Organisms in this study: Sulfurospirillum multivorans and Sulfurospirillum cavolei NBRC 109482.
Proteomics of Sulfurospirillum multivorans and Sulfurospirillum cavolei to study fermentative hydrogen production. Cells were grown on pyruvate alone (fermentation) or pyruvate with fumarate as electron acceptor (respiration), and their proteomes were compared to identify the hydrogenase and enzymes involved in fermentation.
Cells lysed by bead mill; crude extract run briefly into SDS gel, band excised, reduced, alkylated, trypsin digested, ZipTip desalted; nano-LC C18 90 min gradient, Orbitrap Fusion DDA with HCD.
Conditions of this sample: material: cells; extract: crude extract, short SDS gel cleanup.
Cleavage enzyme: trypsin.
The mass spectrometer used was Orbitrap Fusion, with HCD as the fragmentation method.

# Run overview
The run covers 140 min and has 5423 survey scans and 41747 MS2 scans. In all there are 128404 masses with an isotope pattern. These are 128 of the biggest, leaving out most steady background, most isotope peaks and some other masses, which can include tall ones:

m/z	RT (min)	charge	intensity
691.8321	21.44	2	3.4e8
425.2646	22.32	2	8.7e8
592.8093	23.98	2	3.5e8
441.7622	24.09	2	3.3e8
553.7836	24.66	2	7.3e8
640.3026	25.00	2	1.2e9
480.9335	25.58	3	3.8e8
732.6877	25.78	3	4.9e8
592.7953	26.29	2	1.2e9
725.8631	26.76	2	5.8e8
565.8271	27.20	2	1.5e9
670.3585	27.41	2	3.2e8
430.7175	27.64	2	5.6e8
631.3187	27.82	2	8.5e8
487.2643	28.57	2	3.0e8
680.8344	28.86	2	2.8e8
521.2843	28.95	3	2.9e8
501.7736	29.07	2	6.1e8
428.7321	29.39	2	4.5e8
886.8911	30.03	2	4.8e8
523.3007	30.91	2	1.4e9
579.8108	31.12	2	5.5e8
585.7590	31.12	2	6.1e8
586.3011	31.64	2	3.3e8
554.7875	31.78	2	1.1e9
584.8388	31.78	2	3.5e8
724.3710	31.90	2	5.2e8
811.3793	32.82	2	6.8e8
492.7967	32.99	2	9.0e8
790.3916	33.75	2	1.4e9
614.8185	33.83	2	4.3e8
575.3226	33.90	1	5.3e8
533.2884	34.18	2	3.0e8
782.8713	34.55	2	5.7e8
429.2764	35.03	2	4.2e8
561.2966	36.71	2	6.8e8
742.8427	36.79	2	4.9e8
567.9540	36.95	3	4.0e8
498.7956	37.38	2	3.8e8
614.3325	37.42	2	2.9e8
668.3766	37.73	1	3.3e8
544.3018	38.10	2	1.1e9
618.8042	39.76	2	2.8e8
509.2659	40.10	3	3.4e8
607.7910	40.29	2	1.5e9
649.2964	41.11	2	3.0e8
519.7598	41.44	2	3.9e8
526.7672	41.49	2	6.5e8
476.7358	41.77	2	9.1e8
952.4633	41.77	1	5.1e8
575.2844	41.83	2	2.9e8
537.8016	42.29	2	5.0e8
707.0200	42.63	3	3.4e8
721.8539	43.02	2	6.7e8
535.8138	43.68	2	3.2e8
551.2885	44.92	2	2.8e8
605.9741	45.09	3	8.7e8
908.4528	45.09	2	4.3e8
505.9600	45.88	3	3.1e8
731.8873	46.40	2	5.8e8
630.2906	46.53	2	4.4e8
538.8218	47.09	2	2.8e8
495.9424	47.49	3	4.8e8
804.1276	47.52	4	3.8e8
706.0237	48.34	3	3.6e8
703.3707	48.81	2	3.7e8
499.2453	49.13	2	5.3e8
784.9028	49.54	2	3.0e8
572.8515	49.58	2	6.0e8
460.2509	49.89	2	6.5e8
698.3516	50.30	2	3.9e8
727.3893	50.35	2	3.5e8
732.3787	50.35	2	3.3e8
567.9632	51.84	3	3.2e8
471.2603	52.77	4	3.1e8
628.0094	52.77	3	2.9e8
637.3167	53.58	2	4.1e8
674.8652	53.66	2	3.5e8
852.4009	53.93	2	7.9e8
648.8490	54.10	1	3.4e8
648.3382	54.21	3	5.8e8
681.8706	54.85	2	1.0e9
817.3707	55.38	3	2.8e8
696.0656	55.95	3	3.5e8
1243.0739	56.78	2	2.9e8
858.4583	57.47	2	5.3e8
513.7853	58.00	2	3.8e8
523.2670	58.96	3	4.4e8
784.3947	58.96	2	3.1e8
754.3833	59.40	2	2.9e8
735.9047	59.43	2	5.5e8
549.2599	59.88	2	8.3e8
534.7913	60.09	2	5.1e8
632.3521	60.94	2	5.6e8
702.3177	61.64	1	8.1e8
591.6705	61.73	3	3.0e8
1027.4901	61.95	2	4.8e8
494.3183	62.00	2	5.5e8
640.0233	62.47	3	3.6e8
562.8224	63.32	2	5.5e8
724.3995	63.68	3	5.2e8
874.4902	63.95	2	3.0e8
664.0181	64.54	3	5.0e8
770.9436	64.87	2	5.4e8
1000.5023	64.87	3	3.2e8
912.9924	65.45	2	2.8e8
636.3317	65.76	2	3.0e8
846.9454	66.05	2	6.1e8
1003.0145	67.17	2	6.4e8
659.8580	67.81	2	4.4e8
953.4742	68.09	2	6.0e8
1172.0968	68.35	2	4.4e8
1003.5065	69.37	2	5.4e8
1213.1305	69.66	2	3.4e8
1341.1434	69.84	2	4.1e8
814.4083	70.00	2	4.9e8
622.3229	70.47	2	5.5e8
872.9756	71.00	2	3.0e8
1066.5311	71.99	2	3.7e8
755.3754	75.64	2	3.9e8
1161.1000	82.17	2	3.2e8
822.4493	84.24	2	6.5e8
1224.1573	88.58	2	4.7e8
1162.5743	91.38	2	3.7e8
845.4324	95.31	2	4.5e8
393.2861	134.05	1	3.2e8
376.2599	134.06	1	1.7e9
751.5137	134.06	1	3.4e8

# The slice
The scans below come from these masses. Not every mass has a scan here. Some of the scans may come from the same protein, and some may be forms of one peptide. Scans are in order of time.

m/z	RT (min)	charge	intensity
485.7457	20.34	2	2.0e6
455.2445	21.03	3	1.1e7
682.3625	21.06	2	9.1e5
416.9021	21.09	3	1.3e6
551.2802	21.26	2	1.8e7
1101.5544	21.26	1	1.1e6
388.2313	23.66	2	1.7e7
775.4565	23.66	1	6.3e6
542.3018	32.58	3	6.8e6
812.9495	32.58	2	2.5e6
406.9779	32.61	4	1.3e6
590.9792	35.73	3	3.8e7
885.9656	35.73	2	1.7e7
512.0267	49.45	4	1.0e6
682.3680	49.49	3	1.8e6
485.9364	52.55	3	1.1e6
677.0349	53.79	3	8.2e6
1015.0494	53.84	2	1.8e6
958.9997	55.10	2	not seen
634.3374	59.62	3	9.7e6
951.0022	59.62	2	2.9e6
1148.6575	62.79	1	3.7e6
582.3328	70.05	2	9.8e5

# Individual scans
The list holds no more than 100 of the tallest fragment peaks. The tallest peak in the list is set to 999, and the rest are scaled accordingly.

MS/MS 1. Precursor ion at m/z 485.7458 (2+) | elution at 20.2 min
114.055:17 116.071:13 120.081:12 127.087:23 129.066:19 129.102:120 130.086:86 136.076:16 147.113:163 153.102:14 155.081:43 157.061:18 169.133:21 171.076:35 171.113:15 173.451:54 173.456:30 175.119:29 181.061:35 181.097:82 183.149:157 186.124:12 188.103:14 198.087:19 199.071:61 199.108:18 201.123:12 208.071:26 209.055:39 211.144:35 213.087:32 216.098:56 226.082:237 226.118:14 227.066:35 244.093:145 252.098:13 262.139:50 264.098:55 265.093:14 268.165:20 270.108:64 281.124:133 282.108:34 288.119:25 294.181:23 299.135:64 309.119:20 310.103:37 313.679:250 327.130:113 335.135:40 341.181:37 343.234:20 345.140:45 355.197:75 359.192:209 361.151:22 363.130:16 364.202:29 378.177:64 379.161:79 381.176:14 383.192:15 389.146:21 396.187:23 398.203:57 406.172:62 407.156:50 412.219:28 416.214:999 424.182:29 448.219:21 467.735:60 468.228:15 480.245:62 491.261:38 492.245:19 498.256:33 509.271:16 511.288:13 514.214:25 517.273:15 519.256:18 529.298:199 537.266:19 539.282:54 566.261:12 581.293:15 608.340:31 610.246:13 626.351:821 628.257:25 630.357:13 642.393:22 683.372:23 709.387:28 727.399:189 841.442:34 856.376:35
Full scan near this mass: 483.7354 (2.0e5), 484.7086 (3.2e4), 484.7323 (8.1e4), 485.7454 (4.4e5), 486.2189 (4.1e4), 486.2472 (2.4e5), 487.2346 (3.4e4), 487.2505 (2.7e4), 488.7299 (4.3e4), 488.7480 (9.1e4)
Top candidate: ENTPIGPDK
ID confidence: 99%
Assigned peaks:
- 147.113: y1
- 262.139: y2
- 359.192: y3
- 416.214: y4
- 529.298: y5
- 626.351: y6
- 313.679: y6++
- 727.399: y7
- 364.202: y7++
- 841.442: y8
- 244.093: b2
- 345.140: b3
- 129.102: y1-H2O
- 130.086: y1-NH3
- 341.181: y3-H2O
- 398.203: y4-H2O
- 511.288: y5-H2O
- 608.340: y6-H2O
- 709.387: y7-H2O
- 355.197: y7-H2O++
- 412.219: y8-H2O++
- 226.082: b2-H2O
- 227.066: b2-NH3
- 327.130: b3-H2O
- 424.182: b4-H2O
- 537.266: b5-H2O
- 216.098: a2
- 127.087: int(GP-CO)
- 155.081: int(GP)
- 171.113: int(IG)
- 181.097: int(TP-H2O)
- 183.149: int(PI-CO)
- 199.108: int(TP)
- 211.144: int(PI)
- 213.087: int(PD)
- 268.165: int(PIG)
- 270.108: int(GPD)
- 383.192: int(IGPD)
- 480.245: int(PIGPD)

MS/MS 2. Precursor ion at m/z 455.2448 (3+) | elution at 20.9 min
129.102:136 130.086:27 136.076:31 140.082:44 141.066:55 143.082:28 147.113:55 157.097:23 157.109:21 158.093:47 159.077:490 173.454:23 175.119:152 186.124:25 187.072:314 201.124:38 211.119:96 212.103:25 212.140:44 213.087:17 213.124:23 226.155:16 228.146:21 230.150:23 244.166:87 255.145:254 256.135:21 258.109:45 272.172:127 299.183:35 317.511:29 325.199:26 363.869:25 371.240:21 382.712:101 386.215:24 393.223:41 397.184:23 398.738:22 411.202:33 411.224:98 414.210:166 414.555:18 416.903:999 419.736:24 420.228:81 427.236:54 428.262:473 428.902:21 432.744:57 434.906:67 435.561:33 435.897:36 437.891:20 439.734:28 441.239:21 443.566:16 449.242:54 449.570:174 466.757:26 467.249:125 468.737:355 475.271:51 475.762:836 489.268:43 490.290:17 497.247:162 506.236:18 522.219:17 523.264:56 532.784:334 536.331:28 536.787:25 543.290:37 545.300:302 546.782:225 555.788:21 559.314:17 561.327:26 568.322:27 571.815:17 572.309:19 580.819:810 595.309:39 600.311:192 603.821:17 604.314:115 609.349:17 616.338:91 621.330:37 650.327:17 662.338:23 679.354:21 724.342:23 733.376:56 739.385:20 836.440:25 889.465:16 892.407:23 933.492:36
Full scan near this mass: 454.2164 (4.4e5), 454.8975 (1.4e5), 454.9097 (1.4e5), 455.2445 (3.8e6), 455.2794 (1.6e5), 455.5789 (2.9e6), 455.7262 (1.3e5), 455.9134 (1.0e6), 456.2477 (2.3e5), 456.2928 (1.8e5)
Top candidate: DAARPPRGDGVPR
ID confidence: 99%
Assigned peaks:
- 175.119: y1
- 272.172: y2
- 371.240: y3
- 186.124: y3++
- 428.262: y4
- 543.290: y5
- 600.311: y6
- 427.236: y8++
- 475.762: y9++
- 393.223: y11+++
- 416.903: y12+++
- 187.072: b2
- 258.109: b3
- 414.210: b4
- 256.135: b5++
- 382.712: b7++
- 411.224: b8++
- 468.737: b9++
- 497.247: b10++
- 546.782: b11++
- 595.309: b12++
- 157.109: y1-H2O
- 158.093: y1-NH3
- 255.145: y2-NH3
- 739.385: y7-NH3
- 836.440: y8-NH3
- 933.492: y9-NH3
- 466.757: y9-H2O++
- 467.249: y9-NH3++
- 545.300: y10-NH3++
- 580.819: y11-NH3++
- 616.338: y12-NH3++
- 397.184: b4-NH3
- 159.077: a2
- 386.215: a4
- 449.242: prec-H2O+++
- 449.570: prec-NH3+++
- 129.102: int(GV-CO)
- 143.082: int(AA)
- 157.097: int(GV)
- 228.146: int(AR)
- 299.183: int(AAR)
- 325.199: int(ARP)
- 523.264: int(PPRGD)

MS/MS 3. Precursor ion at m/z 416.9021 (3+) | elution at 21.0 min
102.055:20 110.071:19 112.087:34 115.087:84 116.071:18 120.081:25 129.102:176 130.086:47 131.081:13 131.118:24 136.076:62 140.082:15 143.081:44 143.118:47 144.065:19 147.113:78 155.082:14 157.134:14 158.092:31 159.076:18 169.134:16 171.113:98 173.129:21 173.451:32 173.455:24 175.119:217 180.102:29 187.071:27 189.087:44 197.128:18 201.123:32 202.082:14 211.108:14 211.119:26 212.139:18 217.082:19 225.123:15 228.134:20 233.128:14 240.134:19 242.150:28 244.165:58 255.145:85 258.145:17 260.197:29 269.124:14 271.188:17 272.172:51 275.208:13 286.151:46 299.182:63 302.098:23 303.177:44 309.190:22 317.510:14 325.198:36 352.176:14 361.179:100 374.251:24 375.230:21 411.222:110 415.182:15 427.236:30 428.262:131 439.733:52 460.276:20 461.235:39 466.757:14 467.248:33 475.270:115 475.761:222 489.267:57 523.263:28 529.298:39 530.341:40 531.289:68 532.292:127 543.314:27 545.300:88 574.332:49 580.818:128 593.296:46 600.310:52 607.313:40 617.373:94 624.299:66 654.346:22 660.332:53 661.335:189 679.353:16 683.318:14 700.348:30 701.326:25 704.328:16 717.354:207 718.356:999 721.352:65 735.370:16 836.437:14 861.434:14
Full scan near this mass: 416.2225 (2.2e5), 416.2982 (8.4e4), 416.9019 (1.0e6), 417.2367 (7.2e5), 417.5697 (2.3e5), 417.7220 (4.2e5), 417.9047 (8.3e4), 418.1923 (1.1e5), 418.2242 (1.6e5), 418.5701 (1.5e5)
Relative to scan 2, this peptide measures about 115.03 Da lighter. Shared peaks include scan 2's y1, y2, y4, y6, y8++ and y9++. Shifted by that mass, divided by the ion's charge: that scan's b3 to 143.081 (b2 here), b4 to 299.182 (b3 here), b7++ to 325.198 (b6++ here), b9++ to 411.222 (b8++ here), b10++ to 439.733 (b9++ here).
Top candidate: AARPPRGDGVPR
ID confidence: 99%
Assigned peaks:
- 175.119: y1
- 272.172: y2
- 428.262: y4
- 600.310: y6
- 427.236: y8++
- 475.761: y9++
- 317.510: y9+++
- 143.081: b2
- 299.182: b3
- 325.198: b6++
- 411.222: b8++
- 439.733: b9++
- 489.267: b10++
- 158.092: y1-NH3
- 255.145: y2-NH3
- 836.437: y8-NH3
- 466.757: y9-H2O++
- 467.248: y9-NH3++
- 545.300: y10-NH3++
- 580.818: y11-NH3++
- 861.434: b9-NH3
- 115.087: a2
- 271.188: a3
- 523.263: int(PPRGD)
- 112.087: imm. R-NH3

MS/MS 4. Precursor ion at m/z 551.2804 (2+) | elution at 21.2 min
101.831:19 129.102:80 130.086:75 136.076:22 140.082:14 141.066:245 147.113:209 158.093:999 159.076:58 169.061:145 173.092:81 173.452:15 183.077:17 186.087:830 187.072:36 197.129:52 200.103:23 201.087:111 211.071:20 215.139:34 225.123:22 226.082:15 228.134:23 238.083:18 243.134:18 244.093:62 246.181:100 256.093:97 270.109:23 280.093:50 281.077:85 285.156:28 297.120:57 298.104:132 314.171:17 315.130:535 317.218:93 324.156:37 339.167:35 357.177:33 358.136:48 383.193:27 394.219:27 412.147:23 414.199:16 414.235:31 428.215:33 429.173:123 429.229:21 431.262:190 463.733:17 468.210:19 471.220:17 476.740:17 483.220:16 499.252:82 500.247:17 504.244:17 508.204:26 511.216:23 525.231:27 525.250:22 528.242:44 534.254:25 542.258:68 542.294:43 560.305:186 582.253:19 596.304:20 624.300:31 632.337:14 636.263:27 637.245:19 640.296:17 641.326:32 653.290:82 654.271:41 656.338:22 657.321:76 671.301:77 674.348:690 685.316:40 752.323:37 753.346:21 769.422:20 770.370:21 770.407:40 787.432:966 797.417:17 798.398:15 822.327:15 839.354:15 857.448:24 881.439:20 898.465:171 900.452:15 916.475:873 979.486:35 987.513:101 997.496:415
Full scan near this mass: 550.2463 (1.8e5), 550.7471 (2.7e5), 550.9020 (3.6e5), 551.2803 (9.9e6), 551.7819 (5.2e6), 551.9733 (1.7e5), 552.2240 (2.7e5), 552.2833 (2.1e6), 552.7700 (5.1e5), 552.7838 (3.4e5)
Top candidate: NAELNENAVK
ID confidence: 99%
Assigned peaks:
- 147.113: y1
- 246.181: y2
- 317.218: y3
- 431.262: y4
- 560.305: y5
- 674.348: y6
- 787.432: y7
- 394.219: y7++
- 916.475: y8
- 987.513: y9
- 186.087: b2
- 315.130: b3
- 428.215: b4
- 542.258: b5
- 671.301: b6
- 129.102: y1-H2O
- 130.086: y1-NH3
- 414.235: y4-NH3
- 542.294: y5-H2O
- 656.338: y6-H2O
- 657.321: y6-NH3
- 769.422: y7-H2O
- 770.407: y7-NH3
- 898.465: y8-H2O
- 169.061: b2-NH3
- 297.120: b3-H2O
- 298.104: b3-NH3
- 525.231: b5-NH3
- 653.290: b6-H2O
- 654.271: b6-NH3
- 839.354: b8-NH3
- 158.093: a2
- 173.092: int(AE-CO)
- 183.077: int(AE-H2O)
- 201.087: int(AE)
- 215.139: int(EL-CO)
- 225.123: int(EL-H2O)
- 226.082: int(NE-H2O)
- 228.134: int(LN)
- 243.134: int(EL)
- 244.093: int(NE)
- 285.156: int(NAV)
- 314.171: int(AEL)
- 339.167: int(ELN-H2O)
- 357.177: int(ELN)
- 358.136: int(NEN)
- 414.199: int(ENAV)
- 429.173: int(NENA)
- 471.220: int(LNEN)

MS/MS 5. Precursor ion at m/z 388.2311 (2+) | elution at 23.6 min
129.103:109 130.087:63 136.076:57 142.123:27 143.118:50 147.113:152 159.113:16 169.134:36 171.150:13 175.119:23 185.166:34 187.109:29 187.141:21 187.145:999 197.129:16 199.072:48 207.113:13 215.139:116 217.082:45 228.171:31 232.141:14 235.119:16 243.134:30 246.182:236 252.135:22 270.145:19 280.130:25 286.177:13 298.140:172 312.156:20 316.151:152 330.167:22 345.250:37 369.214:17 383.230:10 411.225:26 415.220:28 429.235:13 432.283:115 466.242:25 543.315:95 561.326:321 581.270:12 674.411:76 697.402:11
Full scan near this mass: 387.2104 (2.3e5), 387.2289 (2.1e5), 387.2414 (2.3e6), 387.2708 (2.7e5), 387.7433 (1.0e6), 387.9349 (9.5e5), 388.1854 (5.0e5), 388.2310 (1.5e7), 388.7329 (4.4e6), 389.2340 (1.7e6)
Top candidate: TLESVVK
ID confidence: 99%
Assigned peaks:
- 147.113: y1
- 246.182: y2
- 345.250: y3
- 432.283: y4
- 561.326: y5
- 674.411: y6
- 215.139: b2
- 129.103: y1-H2O
- 130.087: y1-NH3
- 228.171: y2-H2O
- 543.315: y5-H2O
- 197.129: b2-H2O
- 187.145: a2
- 159.113: int(SV-CO)
- 187.109: int(SV)
- 199.072: int(ES-H2O)
- 217.082: int(ES)
- 243.134: int(LE)
- 286.177: int(SVV)
- 298.140: int(ESV-H2O)
- 312.156: int(LES-H2O)
- 316.151: int(ESV)
- 330.167: int(LES)
- 415.220: int(ESVV)
- 429.235: int(LESV)

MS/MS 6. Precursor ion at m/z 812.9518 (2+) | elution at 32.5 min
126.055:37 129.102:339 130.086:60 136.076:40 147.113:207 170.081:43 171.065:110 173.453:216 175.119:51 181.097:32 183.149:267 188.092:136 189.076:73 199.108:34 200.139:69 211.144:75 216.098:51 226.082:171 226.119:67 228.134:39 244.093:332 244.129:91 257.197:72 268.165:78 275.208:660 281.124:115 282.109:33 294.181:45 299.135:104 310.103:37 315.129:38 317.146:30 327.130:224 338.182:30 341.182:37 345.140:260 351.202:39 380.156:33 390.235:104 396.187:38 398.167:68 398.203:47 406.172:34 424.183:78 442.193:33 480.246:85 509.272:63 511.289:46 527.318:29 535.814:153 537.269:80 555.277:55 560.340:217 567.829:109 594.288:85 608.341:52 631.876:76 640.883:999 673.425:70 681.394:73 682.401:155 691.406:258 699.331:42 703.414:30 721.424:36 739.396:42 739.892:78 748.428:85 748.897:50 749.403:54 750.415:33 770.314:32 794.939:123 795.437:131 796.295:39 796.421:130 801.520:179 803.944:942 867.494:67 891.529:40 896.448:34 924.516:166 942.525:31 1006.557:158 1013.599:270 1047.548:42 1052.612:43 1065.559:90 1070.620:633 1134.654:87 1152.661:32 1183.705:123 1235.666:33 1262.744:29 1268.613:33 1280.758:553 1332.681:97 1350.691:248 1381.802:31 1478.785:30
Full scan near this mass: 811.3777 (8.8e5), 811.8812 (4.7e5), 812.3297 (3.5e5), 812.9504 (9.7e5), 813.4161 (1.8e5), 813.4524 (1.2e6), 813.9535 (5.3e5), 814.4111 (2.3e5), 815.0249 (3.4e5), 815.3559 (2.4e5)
Against scan 1, the neutral mass is about 654.41 Da heavier. Shared peaks include that scan's b2, b3 and y1. Shifted by that mass, divided by the ion's charge: scan 1's y3 to 1013.599 (y9 here), y4 to 1070.620 (y10 here), y5 to 1183.705 (y11 here), y6 to 1280.758 (y12 here), y6++ to 640.883 (y12++ here).
Top candidate: ENTPIGPDKIGLDKK
ID confidence: 99%
Assigned peaks:
- 147.113: y1
- 275.208: y2
- 390.235: y3
- 560.340: y5
- 673.425: y6
- 801.520: y7
- 1013.599: y9
- 1070.620: y10
- 535.814: y10++
- 1183.705: y11
- 1280.758: y12
- 640.883: y12++
- 1381.802: y13
- 691.406: y13++
- 748.428: y14++
- 244.093: b2
- 345.140: b3
- 442.193: b4
- 555.277: b5
- 1065.559: b10
- 1235.666: b12
- 1350.691: b13
- 1478.785: b14
- 739.892: b14++
- 129.102: y1-H2O
- 130.086: y1-NH3
- 257.197: y2-H2O
- 1052.612: y10-H2O
- 1262.744: y12-H2O
- 631.876: y12-H2O++
- 682.401: y13-H2O++
- 226.082: b2-H2O
- 327.130: b3-H2O
- 424.183: b4-H2O
- 537.269: b5-H2O
- 594.288: b6-H2O
- 1047.548: b10-H2O
- 1332.681: b13-H2O
- 216.098: a2
- 317.146: a3
- 803.944: prec-H2O++
- 181.097: int(TP-H2O)
- 183.149: int(PI-CO)
- 199.108: int(TP)
- 211.144: int(PI)
- 244.129: int(DK)
- 268.165: int(PIG)
- 341.182: int(PDK)
- 398.203: int(GPDK)
- 480.246: int(PIGPD)
- 511.289: int(PDKIG)
- 608.341: int(PIGPDK)

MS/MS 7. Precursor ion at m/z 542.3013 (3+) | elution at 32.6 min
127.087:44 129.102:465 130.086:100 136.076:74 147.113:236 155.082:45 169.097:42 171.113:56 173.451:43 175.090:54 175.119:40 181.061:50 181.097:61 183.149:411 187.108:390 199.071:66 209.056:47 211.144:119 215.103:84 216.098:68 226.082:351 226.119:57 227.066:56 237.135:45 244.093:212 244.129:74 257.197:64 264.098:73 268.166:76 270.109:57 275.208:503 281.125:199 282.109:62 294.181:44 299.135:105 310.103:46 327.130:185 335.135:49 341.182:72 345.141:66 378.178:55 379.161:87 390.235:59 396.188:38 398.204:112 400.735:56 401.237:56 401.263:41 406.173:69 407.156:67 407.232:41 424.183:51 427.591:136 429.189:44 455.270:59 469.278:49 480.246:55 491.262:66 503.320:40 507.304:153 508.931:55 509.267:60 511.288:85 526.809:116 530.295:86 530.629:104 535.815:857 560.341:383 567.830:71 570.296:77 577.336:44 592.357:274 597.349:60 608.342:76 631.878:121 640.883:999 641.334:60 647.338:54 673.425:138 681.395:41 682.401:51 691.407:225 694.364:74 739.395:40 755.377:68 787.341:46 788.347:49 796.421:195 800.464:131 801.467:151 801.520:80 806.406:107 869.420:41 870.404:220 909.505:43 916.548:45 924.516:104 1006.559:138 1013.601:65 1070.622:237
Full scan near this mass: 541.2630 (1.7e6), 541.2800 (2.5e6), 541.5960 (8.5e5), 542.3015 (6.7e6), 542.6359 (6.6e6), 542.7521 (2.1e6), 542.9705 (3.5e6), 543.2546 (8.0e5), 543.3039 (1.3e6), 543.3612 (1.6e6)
Same neutral mass as scan 6, at another charge and at about the same time. Shared peaks include scan 6's y5, y6, y7, y9, y10, y10++, y12++ and y13++.
Top candidate: ENTPIGPDKIGLDKK
ID confidence: 99%
Assigned peaks:
- 147.113: y1
- 275.208: y2
- 390.235: y3
- 503.320: y4
- 560.341: y5
- 673.425: y6
- 801.520: y7
- 401.263: y7++
- 916.548: y8
- 1013.601: y9
- 507.304: y9++
- 1070.622: y10
- 535.815: y10++
- 592.357: y11++
- 640.883: y12++
- 427.591: y12+++
- 691.407: y13++
- 244.093: b2
- 345.141: b3
- 129.102: y1-H2O
- 130.086: y1-NH3
- 257.197: y2-H2O
- 187.108: y3-NH3++
- 526.809: y10-H2O++
- 631.878: y12-H2O++
- 682.401: y13-H2O++
- 226.082: b2-H2O
- 227.066: b2-NH3
- 327.130: b3-H2O
- 424.183: b4-H2O
- 216.098: a2
- 127.087: int(GP-CO)
- 155.082: int(GP)
- 171.113: int(IG)
- 183.149: int(PI-CO)
- 211.144: int(PI)
- 244.129: int(DK)
- 268.166: int(PIG)
- 270.109: int(GPD)
- 341.182: int(PDK)
- 398.204: int(GPDK)
- 480.246: int(PIGPD)
- 511.288: int(PDKIG)
- 608.342: int(PIGPDK)
Probable co-eluting peptide: DVDNAYM[+15.9949]IK (2+), giving b2 215.103, y3 407.232, y4 570.296, y5 641.334, y6 755.377, y7 870.404

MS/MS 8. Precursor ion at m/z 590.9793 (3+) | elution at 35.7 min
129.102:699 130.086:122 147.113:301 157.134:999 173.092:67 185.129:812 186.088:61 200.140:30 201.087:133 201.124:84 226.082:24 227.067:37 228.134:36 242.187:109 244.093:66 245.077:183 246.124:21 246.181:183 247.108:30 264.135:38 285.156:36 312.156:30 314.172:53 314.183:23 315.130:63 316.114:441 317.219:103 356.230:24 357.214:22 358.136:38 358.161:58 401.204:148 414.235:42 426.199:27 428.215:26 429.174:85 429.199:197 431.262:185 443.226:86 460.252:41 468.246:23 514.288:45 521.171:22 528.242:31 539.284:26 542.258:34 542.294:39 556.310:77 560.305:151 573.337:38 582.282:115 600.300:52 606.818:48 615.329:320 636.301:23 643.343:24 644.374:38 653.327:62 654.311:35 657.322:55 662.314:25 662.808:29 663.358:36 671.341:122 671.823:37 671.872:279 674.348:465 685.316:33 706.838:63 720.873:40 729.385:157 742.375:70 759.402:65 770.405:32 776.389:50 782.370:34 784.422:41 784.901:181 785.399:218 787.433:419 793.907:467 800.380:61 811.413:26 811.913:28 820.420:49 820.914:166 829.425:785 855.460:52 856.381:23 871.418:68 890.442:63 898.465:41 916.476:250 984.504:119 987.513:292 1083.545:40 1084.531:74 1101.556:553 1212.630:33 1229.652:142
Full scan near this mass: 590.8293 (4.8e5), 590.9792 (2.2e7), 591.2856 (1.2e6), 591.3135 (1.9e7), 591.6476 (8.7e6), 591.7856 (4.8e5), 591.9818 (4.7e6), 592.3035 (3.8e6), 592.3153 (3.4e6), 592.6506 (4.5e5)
Against scan 4, the neutral mass is about 669.37 Da heavier. Recurring here: that scan's y2, y3, y4, y5, y6, y7, y8 and y9. Shifted by that mass: scan 4's b2 to 855.460 (b8 here), b3 to 984.504 (b9 here).
Top candidate: IAEDIKNAELNENAVK
ID confidence: 99%
Assigned peaks:
- 147.113: y1
- 246.181: y2
- 317.219: y3
- 431.262: y4
- 560.305: y5
- 674.348: y6
- 787.433: y7
- 916.476: y8
- 987.513: y9
- 1101.556: y10
- 1229.652: y11
- 615.329: y11++
- 671.872: y12++
- 729.385: y13++
- 793.907: y14++
- 829.425: y15++
- 185.129: b2
- 314.172: b3
- 429.199: b4
- 784.422: b7
- 855.460: b8
- 984.504: b9
- 129.102: y1-H2O
- 130.086: y1-NH3
- 414.235: y4-NH3
- 542.294: y5-H2O
- 657.322: y6-NH3
- 770.405: y7-NH3
- 898.465: y8-H2O
- 1083.545: y10-H2O
- 1084.531: y10-NH3
- 1212.630: y11-NH3
- 606.818: y11-NH3++
- 663.358: y12-NH3++
- 720.873: y13-NH3++
- 784.901: y14-H2O++
- 785.399: y14-NH3++
- 820.420: y15-H2O++
- 820.914: y15-NH3++
- 157.134: a2
- 401.204: a4
- 173.092: int(AE-CO)
- 186.088: int(NA)
- 200.140: int(LN-CO)
- 201.087: int(AE)
- 226.082: int(NE-H2O)
- 227.067: int(ED-H2O)
- 228.134: int(LN)
- 242.187: int(IK)
- 244.093: int(NE)
- 245.077: int(ED)
- 285.156: int(NAV)
- 314.183: int(KNA)
- 315.130: int(NAE)
- 316.114: int(AED)
- 356.230: int(IKN)
- 357.214: int(DIK)
- 358.136: int(NEN)
- 358.161: int(EDI)
- 428.215: int(NAEL)
- 429.174: int(NENA)
- 443.226: int(KNAE)

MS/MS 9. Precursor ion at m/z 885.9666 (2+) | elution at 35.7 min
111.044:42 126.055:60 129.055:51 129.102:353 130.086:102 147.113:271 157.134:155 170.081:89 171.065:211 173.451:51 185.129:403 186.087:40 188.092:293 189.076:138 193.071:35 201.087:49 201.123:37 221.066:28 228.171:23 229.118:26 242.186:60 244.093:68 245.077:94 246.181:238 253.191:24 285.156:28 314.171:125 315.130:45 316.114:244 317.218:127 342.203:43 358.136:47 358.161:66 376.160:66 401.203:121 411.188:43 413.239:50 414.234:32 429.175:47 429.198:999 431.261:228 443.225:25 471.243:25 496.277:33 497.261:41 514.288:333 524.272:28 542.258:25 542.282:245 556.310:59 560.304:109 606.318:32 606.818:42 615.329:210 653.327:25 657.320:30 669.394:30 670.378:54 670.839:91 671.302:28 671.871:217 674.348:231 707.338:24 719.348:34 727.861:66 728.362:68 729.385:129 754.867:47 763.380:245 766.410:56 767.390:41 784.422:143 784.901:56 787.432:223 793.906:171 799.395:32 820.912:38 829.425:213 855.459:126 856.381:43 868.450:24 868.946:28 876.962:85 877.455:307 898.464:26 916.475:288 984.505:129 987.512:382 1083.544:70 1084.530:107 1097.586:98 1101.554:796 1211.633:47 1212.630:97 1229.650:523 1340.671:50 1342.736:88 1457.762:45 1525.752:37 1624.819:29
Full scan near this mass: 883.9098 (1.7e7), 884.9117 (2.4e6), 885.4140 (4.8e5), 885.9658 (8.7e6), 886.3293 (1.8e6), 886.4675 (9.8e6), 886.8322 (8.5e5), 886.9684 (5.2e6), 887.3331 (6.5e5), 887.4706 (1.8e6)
Same neutral mass as scan 8, in a different charge state and at about the same time. Shared peaks include scan 8's y9, y10, y11, y11++, y12++, y13++, y14++ and y15++.
Top candidate: IAEDIKNAELNENAVK
ID confidence: 99%
Assigned peaks:
- 147.113: y1
- 246.181: y2
- 317.218: y3
- 431.261: y4
- 560.304: y5
- 674.348: y6
- 787.432: y7
- 916.475: y8
- 987.512: y9
- 1101.554: y10
- 1229.650: y11
- 615.329: y11++
- 1342.736: y12
- 671.871: y12++
- 1457.762: y13
- 729.385: y13++
- 793.906: y14++
- 829.425: y15++
- 185.129: b2
- 314.171: b3
- 429.198: b4
- 542.282: b5
- 670.378: b6
- 784.422: b7
- 855.459: b8
- 984.505: b9
- 1097.586: b10
- 1211.633: b11
- 606.318: b11++
- 1340.671: b12
- 670.839: b12++
- 727.861: b13++
- 1525.752: b14
- 763.380: b14++
- 1624.819: b15
- 129.102: y1-H2O
- 130.086: y1-NH3
- 228.171: y2-H2O
- 414.234: y4-NH3
- 657.320: y6-NH3
- 898.464: y8-H2O
- 1083.544: y10-H2O
- 1084.530: y10-NH3
- 1212.630: y11-NH3
- 606.818: y11-NH3++
- 784.901: y14-H2O++
- 820.912: y15-NH3++
- 411.188: b4-H2O
- 524.272: b5-H2O
- 766.410: b7-H2O
- 767.390: b7-NH3
- 719.348: b13-NH3++
- 754.867: b14-NH3++
- 157.134: a2
- 401.203: a4
- 514.288: a5
- 876.962: prec-H2O++
- 877.455: prec-NH3++
- 186.087: int(NA)
- 201.087: int(AE)
- 201.123: int(DI-CO)
- 229.118: int(DI)
- 242.186: int(IK)
- 244.093: int(NE)
- 245.077: int(ED)
- 285.156: int(NAV)
- 315.130: int(NAE)
- 316.114: int(AED)
- 358.136: int(NEN)
- 358.161: int(EDI)
- 429.175: int(NENA)
- 443.225: int(KNAE)
- 728.362: b13++ isotope

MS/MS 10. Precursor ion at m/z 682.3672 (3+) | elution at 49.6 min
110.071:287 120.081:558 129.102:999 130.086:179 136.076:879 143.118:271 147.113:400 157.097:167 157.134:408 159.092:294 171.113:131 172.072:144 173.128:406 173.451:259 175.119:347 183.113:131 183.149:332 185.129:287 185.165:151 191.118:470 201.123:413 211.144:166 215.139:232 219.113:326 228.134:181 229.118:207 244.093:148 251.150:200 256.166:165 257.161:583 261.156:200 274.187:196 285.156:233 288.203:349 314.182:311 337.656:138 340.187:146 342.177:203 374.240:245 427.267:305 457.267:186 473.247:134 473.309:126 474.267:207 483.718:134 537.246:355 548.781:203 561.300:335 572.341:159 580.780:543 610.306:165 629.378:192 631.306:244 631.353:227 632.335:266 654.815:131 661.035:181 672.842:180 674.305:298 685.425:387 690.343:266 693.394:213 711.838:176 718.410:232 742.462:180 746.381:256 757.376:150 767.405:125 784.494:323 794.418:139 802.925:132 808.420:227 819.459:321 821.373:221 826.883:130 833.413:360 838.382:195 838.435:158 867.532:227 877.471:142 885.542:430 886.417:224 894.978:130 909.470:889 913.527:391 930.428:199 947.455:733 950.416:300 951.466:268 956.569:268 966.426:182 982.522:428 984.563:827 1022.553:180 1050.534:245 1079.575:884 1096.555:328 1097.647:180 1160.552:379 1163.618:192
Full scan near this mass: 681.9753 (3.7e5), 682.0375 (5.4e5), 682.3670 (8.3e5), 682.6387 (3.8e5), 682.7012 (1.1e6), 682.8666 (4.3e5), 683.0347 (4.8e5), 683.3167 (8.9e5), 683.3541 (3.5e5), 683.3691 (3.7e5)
Top candidate: KGTAITLVTPIEFHSM[+15.9949]QR
ID confidence: 99%
Assigned peaks:
- 175.119: y1
- 537.246: y4
- 674.305: y5
- 337.656: y5++
- 821.373: y6
- 950.416: y7
- 1160.552: y9
- 580.780: y9++
- 631.306: y10++
- 572.341: b6
- 685.425: b7
- 784.494: b8
- 885.542: b9
- 473.247: y4-CH4SO
- 610.306: y5-CH4SO
- 757.376: y6-CH4SO
- 886.417: y7-CH4SO
- 1096.555: y9-CH4SO
- 548.781: y9-CH4SO++
- 867.532: b9-H2O
- 661.035: prec-CH4SO+++
- 110.071: imm. H
- 120.081: imm. F
Probable co-eluting peptide: ALEEAGVDVLVLDSAHGHSK (3+), giving y1 147.113, b2 185.129, y8 838.382, y9 951.466, y10 1050.534, y11 1163.618

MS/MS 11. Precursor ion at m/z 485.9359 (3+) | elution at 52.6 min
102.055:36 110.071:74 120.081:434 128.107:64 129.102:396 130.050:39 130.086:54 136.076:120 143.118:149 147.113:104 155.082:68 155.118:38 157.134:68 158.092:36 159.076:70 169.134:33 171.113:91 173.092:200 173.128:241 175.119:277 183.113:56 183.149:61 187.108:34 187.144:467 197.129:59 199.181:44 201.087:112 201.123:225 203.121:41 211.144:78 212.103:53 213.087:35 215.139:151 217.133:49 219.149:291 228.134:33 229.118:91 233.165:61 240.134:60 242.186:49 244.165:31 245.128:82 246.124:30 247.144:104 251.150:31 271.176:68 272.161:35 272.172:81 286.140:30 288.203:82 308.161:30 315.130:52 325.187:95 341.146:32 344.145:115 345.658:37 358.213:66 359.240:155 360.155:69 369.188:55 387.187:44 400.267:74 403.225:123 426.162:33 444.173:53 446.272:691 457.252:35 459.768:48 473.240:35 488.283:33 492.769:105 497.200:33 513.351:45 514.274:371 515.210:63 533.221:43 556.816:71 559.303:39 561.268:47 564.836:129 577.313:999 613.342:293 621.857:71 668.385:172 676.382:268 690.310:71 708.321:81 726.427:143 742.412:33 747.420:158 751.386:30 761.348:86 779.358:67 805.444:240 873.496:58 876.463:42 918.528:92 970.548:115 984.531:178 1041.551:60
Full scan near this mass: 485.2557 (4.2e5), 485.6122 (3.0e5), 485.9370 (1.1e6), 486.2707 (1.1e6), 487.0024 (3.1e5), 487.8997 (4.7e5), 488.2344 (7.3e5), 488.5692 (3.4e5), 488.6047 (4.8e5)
Top candidate: no reliable match
Part of the spectrum fits: FVSSGTEAVMSAIR (3+), giving y1 175.119, b2 247.144, y2 288.203, y3 359.240, y4 446.272, y5 577.313, y6 676.382, b7 708.321, y7 747.420, b8 779.358, y8 876.463

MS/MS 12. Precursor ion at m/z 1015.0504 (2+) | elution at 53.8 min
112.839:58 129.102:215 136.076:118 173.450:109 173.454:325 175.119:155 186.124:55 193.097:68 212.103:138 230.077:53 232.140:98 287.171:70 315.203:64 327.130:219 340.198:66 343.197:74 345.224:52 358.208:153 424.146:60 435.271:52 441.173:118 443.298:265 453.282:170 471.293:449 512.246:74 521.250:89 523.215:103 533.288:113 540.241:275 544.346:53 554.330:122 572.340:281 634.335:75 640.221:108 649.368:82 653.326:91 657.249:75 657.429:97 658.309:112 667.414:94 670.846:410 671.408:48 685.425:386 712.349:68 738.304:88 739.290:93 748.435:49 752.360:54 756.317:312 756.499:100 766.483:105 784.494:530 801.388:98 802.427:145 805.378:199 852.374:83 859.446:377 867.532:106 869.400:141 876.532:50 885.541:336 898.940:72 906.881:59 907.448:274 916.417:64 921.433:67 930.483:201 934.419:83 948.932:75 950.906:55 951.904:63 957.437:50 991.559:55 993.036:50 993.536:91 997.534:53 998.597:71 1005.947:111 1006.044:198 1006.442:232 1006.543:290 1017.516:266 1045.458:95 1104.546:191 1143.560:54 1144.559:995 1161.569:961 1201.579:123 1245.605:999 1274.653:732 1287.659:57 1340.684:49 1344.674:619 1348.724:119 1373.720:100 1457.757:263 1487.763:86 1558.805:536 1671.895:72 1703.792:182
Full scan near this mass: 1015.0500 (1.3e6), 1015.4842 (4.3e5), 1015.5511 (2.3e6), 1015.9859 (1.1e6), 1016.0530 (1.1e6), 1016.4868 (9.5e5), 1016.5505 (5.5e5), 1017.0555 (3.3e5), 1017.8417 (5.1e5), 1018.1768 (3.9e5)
Relative to scan 10, this peptide measures about 15.99 Da lighter. Recurring here: scan 10's b6, b7, b8, b9 and y1. Shifted by that mass: scan 10's y4 to 521.250, y5 to 658.309, y6 to 805.378, y7 to 934.419, y9 to 1144.559.
Top candidate: KGTAITLVTPIEFHSMQR
ID confidence: 99%
Assigned peaks:
- 175.119: y1
- 521.250: y4
- 658.309: y5
- 805.378: y6
- 934.419: y7
- 1144.559: y9
- 1245.605: y10
- 1344.674: y11
- 1457.757: y12
- 1558.805: y13
- 1671.895: y14
- 186.124: b2
- 287.171: b3
- 358.208: b4
- 471.293: b5
- 572.340: b6
- 685.425: b7
- 784.494: b8
- 885.541: b9
- 916.417: y7-H2O
- 340.198: b4-H2O
- 453.282: b5-H2O
- 554.330: b6-H2O
- 667.414: b7-H2O
- 766.483: b8-H2O
- 867.532: b9-H2O
- 443.298: a5
- 544.346: a6
- 657.429: a7
- 756.499: a8
- 1006.044: prec-H2O++
- 1006.543: prec-NH3++
- 343.197: int(GTAI)
Probable co-eluting peptide: TDPNDNVIGSSAGPATGMLGR (2+), giving y2 232.140, y3 345.224, y5 533.288, y6 634.335, b6 657.249, b7 756.317, y8 802.427, y9 859.446, b8 869.400, y10 930.483, y11 1017.516, y12 1104.546, y13 1161.569, y14 1274.653, y15 1373.720, y16 1487.763

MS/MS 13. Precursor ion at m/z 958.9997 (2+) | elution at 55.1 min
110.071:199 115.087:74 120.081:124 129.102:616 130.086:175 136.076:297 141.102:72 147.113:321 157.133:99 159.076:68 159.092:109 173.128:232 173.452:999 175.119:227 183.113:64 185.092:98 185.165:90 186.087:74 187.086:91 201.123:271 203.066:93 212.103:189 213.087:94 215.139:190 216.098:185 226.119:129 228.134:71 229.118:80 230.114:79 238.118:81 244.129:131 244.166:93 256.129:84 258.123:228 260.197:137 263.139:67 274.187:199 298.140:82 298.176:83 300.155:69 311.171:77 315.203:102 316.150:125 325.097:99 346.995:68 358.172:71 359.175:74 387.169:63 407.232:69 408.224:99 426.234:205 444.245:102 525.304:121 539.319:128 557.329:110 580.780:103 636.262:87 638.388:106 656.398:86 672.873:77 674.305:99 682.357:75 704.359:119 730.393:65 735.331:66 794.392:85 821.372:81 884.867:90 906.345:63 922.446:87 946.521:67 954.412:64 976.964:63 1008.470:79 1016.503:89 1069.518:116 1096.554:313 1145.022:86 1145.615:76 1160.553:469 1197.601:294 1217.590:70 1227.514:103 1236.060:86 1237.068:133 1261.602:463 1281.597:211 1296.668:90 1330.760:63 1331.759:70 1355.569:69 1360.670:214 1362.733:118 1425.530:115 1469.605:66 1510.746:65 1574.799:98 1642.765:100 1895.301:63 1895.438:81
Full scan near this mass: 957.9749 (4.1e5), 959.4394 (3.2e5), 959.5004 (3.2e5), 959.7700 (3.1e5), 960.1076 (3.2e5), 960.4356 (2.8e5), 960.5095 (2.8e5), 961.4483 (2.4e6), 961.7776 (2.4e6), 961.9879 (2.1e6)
Against scan 10, the neutral mass is about 128.09 Da lighter. The peaks in common include scan 10's y1, y5, y6, y9 and y9++. Shifted by that mass: scan 10's b6 to 444.245 (b5 here), b7 to 557.329 (b6 here), b8 to 656.398 (b7 here).
Top candidate: GTAITLVTPIEFHSM[+15.9949]QR
ID confidence: 99%
Assigned peaks:
- 175.119: y1
- 674.305: y5
- 821.372: y6
- 1160.553: y9
- 580.780: y9++
- 1261.602: y10
- 1360.670: y11
- 1574.799: y13
- 159.076: b2
- 230.114: b3
- 444.245: b5
- 557.329: b6
- 656.398: b7
- 1096.554: y9-CH4SO
- 1197.601: y10-CH4SO
- 1296.668: y11-CH4SO
- 212.103: b3-H2O
- 426.234: b5-H2O
- 539.319: b6-H2O
- 638.388: b7-H2O
- 1362.733: b13-H2O
- 298.176: int(VTP)
- 110.071: imm. H
- 120.081: imm. F
Probable co-eluting peptide: LSDSPSC[+57.0215]LVYDKNDPDFQMQQM[+15.9949]LK (3+), giving y1 147.113, b2 201.123, y2 260.197, b3 316.150, y3 407.232, y6 794.392, y7 922.446, y8 1069.518, y10 1281.597

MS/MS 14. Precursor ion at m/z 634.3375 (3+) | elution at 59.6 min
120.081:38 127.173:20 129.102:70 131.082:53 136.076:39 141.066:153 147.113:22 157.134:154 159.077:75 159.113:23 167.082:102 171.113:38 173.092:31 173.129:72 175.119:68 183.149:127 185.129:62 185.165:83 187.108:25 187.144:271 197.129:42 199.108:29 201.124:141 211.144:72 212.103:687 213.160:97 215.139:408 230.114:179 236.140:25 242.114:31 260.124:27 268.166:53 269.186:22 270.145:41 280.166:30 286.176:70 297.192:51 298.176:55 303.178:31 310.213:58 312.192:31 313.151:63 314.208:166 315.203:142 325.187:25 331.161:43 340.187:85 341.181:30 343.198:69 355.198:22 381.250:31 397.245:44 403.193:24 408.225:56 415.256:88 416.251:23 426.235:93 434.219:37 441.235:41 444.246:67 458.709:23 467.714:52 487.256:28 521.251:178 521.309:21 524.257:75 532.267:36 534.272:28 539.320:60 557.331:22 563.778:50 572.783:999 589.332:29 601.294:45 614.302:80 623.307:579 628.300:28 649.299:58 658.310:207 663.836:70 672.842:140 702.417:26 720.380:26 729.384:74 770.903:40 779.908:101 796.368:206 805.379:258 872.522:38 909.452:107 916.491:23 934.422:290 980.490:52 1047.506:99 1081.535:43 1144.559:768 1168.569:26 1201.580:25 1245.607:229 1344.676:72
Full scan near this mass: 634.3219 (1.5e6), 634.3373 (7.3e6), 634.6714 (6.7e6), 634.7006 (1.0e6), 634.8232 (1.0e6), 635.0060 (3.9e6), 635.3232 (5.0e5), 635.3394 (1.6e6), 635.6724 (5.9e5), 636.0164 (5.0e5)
Relative to scan 13, the neutral mass is about 15.99 Da lighter. Recurring here: scan 13's b2, b3, b5, b6 and y1. Moved by the same mass, divided by the ion's charge: scan 13's y5 to 658.310, y6 to 805.379, y9 to 1144.559, y9++ to 572.783, y10 to 1245.607.
Top candidate: GTAITLVTPIEFHSMQR
ID confidence: 99%
Assigned peaks:
- 175.119: y1
- 303.178: y2
- 434.219: y3
- 521.251: y4
- 658.310: y5
- 805.379: y6
- 403.193: y6++
- 934.422: y7
- 467.714: y7++
- 1047.506: y8
- 524.257: y8++
- 1144.559: y9
- 572.783: y9++
- 1245.607: y10
- 623.307: y10++
- 1344.676: y11
- 672.842: y11++
- 729.384: y12++
- 779.908: y13++
- 159.077: b2
- 230.114: b3
- 343.198: b4
- 444.246: b5
- 557.331: b6
- 458.709: y7-H2O++
- 563.778: y9-H2O++
- 614.302: y10-H2O++
- 663.836: y11-H2O++
- 720.380: y12-H2O++
- 770.903: y13-H2O++
- 141.066: b2-H2O
- 212.103: b3-H2O
- 325.187: b4-H2O
- 426.235: b5-H2O
- 539.320: b6-H2O
- 131.082: a2
- 315.203: a4
- 416.251: a5
- 157.134: int(AI-CO)
- 171.113: int(TP-CO)
- 173.092: int(TA)
- 173.129: int(VT-CO)
- 183.149: int(PI-CO)
- 185.129: int(AI)
- 185.165: int(LV-CO)
- 187.144: int(IT-CO)
- 197.129: int(IT-H2O)
- 199.108: int(TP)
- 201.124: int(VT)
- 211.144: int(PI)
- 213.160: int(LV)
- 215.139: int(IT)
- 268.166: int(TAI-H2O)
- 280.166: int(VTP-H2O)
- 286.176: int(TAI)
- 298.176: int(VTP)
- 312.192: int(TPI)
- 314.208: int(TLV)
- 340.187: int(PIE)
- 415.256: int(TLVT)
- 441.235: int(TPIE)
- 487.256: int(PIEF)
- 120.081: imm. F

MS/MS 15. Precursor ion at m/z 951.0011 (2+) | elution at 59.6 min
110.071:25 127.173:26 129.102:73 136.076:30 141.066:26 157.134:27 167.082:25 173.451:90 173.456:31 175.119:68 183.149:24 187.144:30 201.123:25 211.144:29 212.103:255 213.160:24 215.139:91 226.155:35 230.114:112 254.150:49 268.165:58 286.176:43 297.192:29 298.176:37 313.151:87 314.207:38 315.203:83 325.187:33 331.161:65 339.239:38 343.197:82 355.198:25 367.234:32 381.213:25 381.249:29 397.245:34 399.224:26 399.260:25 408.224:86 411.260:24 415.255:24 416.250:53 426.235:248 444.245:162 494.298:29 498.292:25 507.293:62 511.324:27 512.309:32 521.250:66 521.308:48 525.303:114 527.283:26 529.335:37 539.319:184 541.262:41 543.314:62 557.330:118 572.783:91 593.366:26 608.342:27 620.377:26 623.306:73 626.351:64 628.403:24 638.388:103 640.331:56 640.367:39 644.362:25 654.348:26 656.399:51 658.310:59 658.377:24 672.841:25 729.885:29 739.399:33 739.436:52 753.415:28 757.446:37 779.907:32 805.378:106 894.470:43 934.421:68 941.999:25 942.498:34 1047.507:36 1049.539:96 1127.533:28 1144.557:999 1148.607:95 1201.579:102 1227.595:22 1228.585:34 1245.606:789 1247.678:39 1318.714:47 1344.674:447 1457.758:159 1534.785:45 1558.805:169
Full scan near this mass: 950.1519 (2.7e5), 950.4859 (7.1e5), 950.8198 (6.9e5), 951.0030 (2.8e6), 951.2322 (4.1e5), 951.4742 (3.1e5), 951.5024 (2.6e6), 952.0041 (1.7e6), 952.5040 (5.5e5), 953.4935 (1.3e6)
Same neutral mass as scan 14, in a different charge state and at about the same time. Shared peaks include scan 14's y8, y9, y9++, y10, y10++, y11, y11++ and y13++.
Top candidate: GTAITLVTPIEFHSMQR
ID confidence: 99%
Assigned peaks:
- 175.119: y1
- 521.250: y4
- 658.310: y5
- 805.378: y6
- 934.421: y7
- 1047.507: y8
- 1144.557: y9
- 572.783: y9++
- 1245.606: y10
- 623.306: y10++
- 1344.674: y11
- 672.841: y11++
- 1457.758: y12
- 1558.805: y13
- 779.907: y13++
- 230.114: b3
- 343.197: b4
- 444.245: b5
- 557.330: b6
- 656.399: b7
- 757.446: b8
- 1127.533: y9-NH3
- 1227.595: y10-H2O
- 1228.585: y10-NH3
- 141.066: b2-H2O
- 212.103: b3-H2O
- 325.187: b4-H2O
- 426.235: b5-H2O
- 539.319: b6-H2O
- 638.388: b7-H2O
- 739.436: b8-H2O
- 315.203: a4
- 416.250: a5
- 529.335: a6
- 628.403: a7
- 941.999: prec-H2O++
- 183.149: int(PI-CO)
- 187.144: int(IT-CO)
- 201.123: int(VT)
- 211.144: int(PI)
- 213.160: int(LV)
- 215.139: int(IT)
- 268.165: int(TAI-H2O)
- 286.176: int(TAI)
- 298.176: int(VTP)
- 314.207: int(TLV)
- 399.260: int(AITL)
- 411.260: int(LVTP)
- 415.255: int(TLVT)
- 110.071: imm. H
- 942.498: prec-H2O++ isotope

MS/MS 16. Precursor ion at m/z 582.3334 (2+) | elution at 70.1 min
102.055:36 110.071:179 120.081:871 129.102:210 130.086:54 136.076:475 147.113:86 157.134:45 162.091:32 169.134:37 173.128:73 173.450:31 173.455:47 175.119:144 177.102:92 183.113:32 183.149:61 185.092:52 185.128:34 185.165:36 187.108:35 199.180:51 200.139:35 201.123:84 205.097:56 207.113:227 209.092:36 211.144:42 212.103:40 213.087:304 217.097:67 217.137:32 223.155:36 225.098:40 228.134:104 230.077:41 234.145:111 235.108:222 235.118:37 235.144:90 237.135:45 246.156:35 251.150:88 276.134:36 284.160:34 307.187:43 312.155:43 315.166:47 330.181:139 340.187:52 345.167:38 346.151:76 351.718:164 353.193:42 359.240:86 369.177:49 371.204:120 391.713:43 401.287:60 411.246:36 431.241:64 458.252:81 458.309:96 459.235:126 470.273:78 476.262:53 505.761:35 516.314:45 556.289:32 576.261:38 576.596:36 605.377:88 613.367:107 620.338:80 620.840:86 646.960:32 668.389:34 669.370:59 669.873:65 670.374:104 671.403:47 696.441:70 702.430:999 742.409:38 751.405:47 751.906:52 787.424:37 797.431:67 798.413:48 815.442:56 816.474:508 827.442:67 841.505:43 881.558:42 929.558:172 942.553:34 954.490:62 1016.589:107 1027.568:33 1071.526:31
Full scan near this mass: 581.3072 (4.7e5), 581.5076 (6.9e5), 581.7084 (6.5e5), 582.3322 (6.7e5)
Top candidate: FSINPFVLAR
ID confidence: 99%
Assigned peaks:
- 175.119: y1
- 246.156: y2
- 359.240: y3
- 458.309: y4
- 605.377: y5
- 702.430: y6
- 351.718: y6++
- 816.474: y7
- 929.558: y8
- 1016.589: y9
- 235.108: b2
- 217.097: b2-H2O
- 330.181: b3-H2O
- 207.113: a2
- 157.134: int(LA-CO)
- 173.128: int(SI-CO)
- 183.113: int(SI-H2O)
- 185.128: int(LA)
- 200.139: int(IN-CO)
- 201.123: int(SI)
- 212.103: int(NP)
- 228.134: int(IN)
- 315.166: int(SIN)
- 120.081: imm. F
Probable co-eluting peptide: QPHLPLEPDVGFAYVNDEGKLIVHSK (5+), giving y1 147.113, y2 234.145, y3 371.204, y4 470.273, b4 476.262, y6 696.441, b7 815.442, y8 881.558

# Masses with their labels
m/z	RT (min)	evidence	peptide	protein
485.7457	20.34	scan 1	ENTPIGPDK	RNA helicase (A0AA86APR5)
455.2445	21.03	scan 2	DAARPPRGDGVPR	RNA helicase (A0AA86APR5)
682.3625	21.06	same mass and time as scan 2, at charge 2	DAARPPRGDGVPR	RNA helicase (A0AA86APR5)
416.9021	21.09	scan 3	AARPPRGDGVPR	RNA helicase (A0AA86APR5)
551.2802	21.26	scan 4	NAELNENAVK	RNA helicase (A0AA86APR5)
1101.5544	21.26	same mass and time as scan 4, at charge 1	NAELNENAVK	RNA helicase (A0AA86APR5)
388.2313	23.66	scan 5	TLESVVK	RNA helicase (A0AA86APR5)
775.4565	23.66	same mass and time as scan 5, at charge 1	TLESVVK	RNA helicase (A0AA86APR5)
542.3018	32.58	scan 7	ENTPIGPDKIGLDKK	RNA helicase (A0AA86APR5)
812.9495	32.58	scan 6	ENTPIGPDKIGLDKK	RNA helicase (A0AA86APR5)
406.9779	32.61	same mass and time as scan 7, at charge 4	ENTPIGPDKIGLDKK	RNA helicase (A0AA86APR5)
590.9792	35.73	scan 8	IAEDIKNAELNENAVK	RNA helicase (A0AA86APR5)
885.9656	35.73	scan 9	IAEDIKNAELNENAVK	RNA helicase (A0AA86APR5)
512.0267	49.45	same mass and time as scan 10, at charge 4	KGTAITLVTPIEFHSM[+15.9949]QR	RNA helicase (A0AA86APR5)
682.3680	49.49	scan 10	KGTAITLVTPIEFHSM[+15.9949]QR	RNA helicase (A0AA86APR5)
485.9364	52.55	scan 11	unknown	-
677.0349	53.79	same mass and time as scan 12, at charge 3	KGTAITLVTPIEFHSMQR	RNA helicase (A0AA86APR5)
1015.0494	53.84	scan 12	KGTAITLVTPIEFHSMQR	RNA helicase (A0AA86APR5)
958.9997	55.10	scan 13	GTAITLVTPIEFHSM[+15.9949]QR	RNA helicase (A0AA86APR5)
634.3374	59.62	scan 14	GTAITLVTPIEFHSMQR	RNA helicase (A0AA86APR5)
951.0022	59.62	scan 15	GTAITLVTPIEFHSMQR	RNA helicase (A0AA86APR5)
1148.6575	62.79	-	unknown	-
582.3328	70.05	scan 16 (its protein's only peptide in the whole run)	FSINPFVLAR	HTH putative regulatory protein (A0AA86AQA0) (rests on one peptide)

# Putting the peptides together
- Scans 1, 2, 3, 4, 5, 6, 7, 8, 9, 10, 12, 13, 14 and 15: 9 peptides of RNA helicase (SMUL_2938, A0AA86APR5). These scans cover residues 348-365, 393-408, 433-454 and 531-543 of its 611 residues.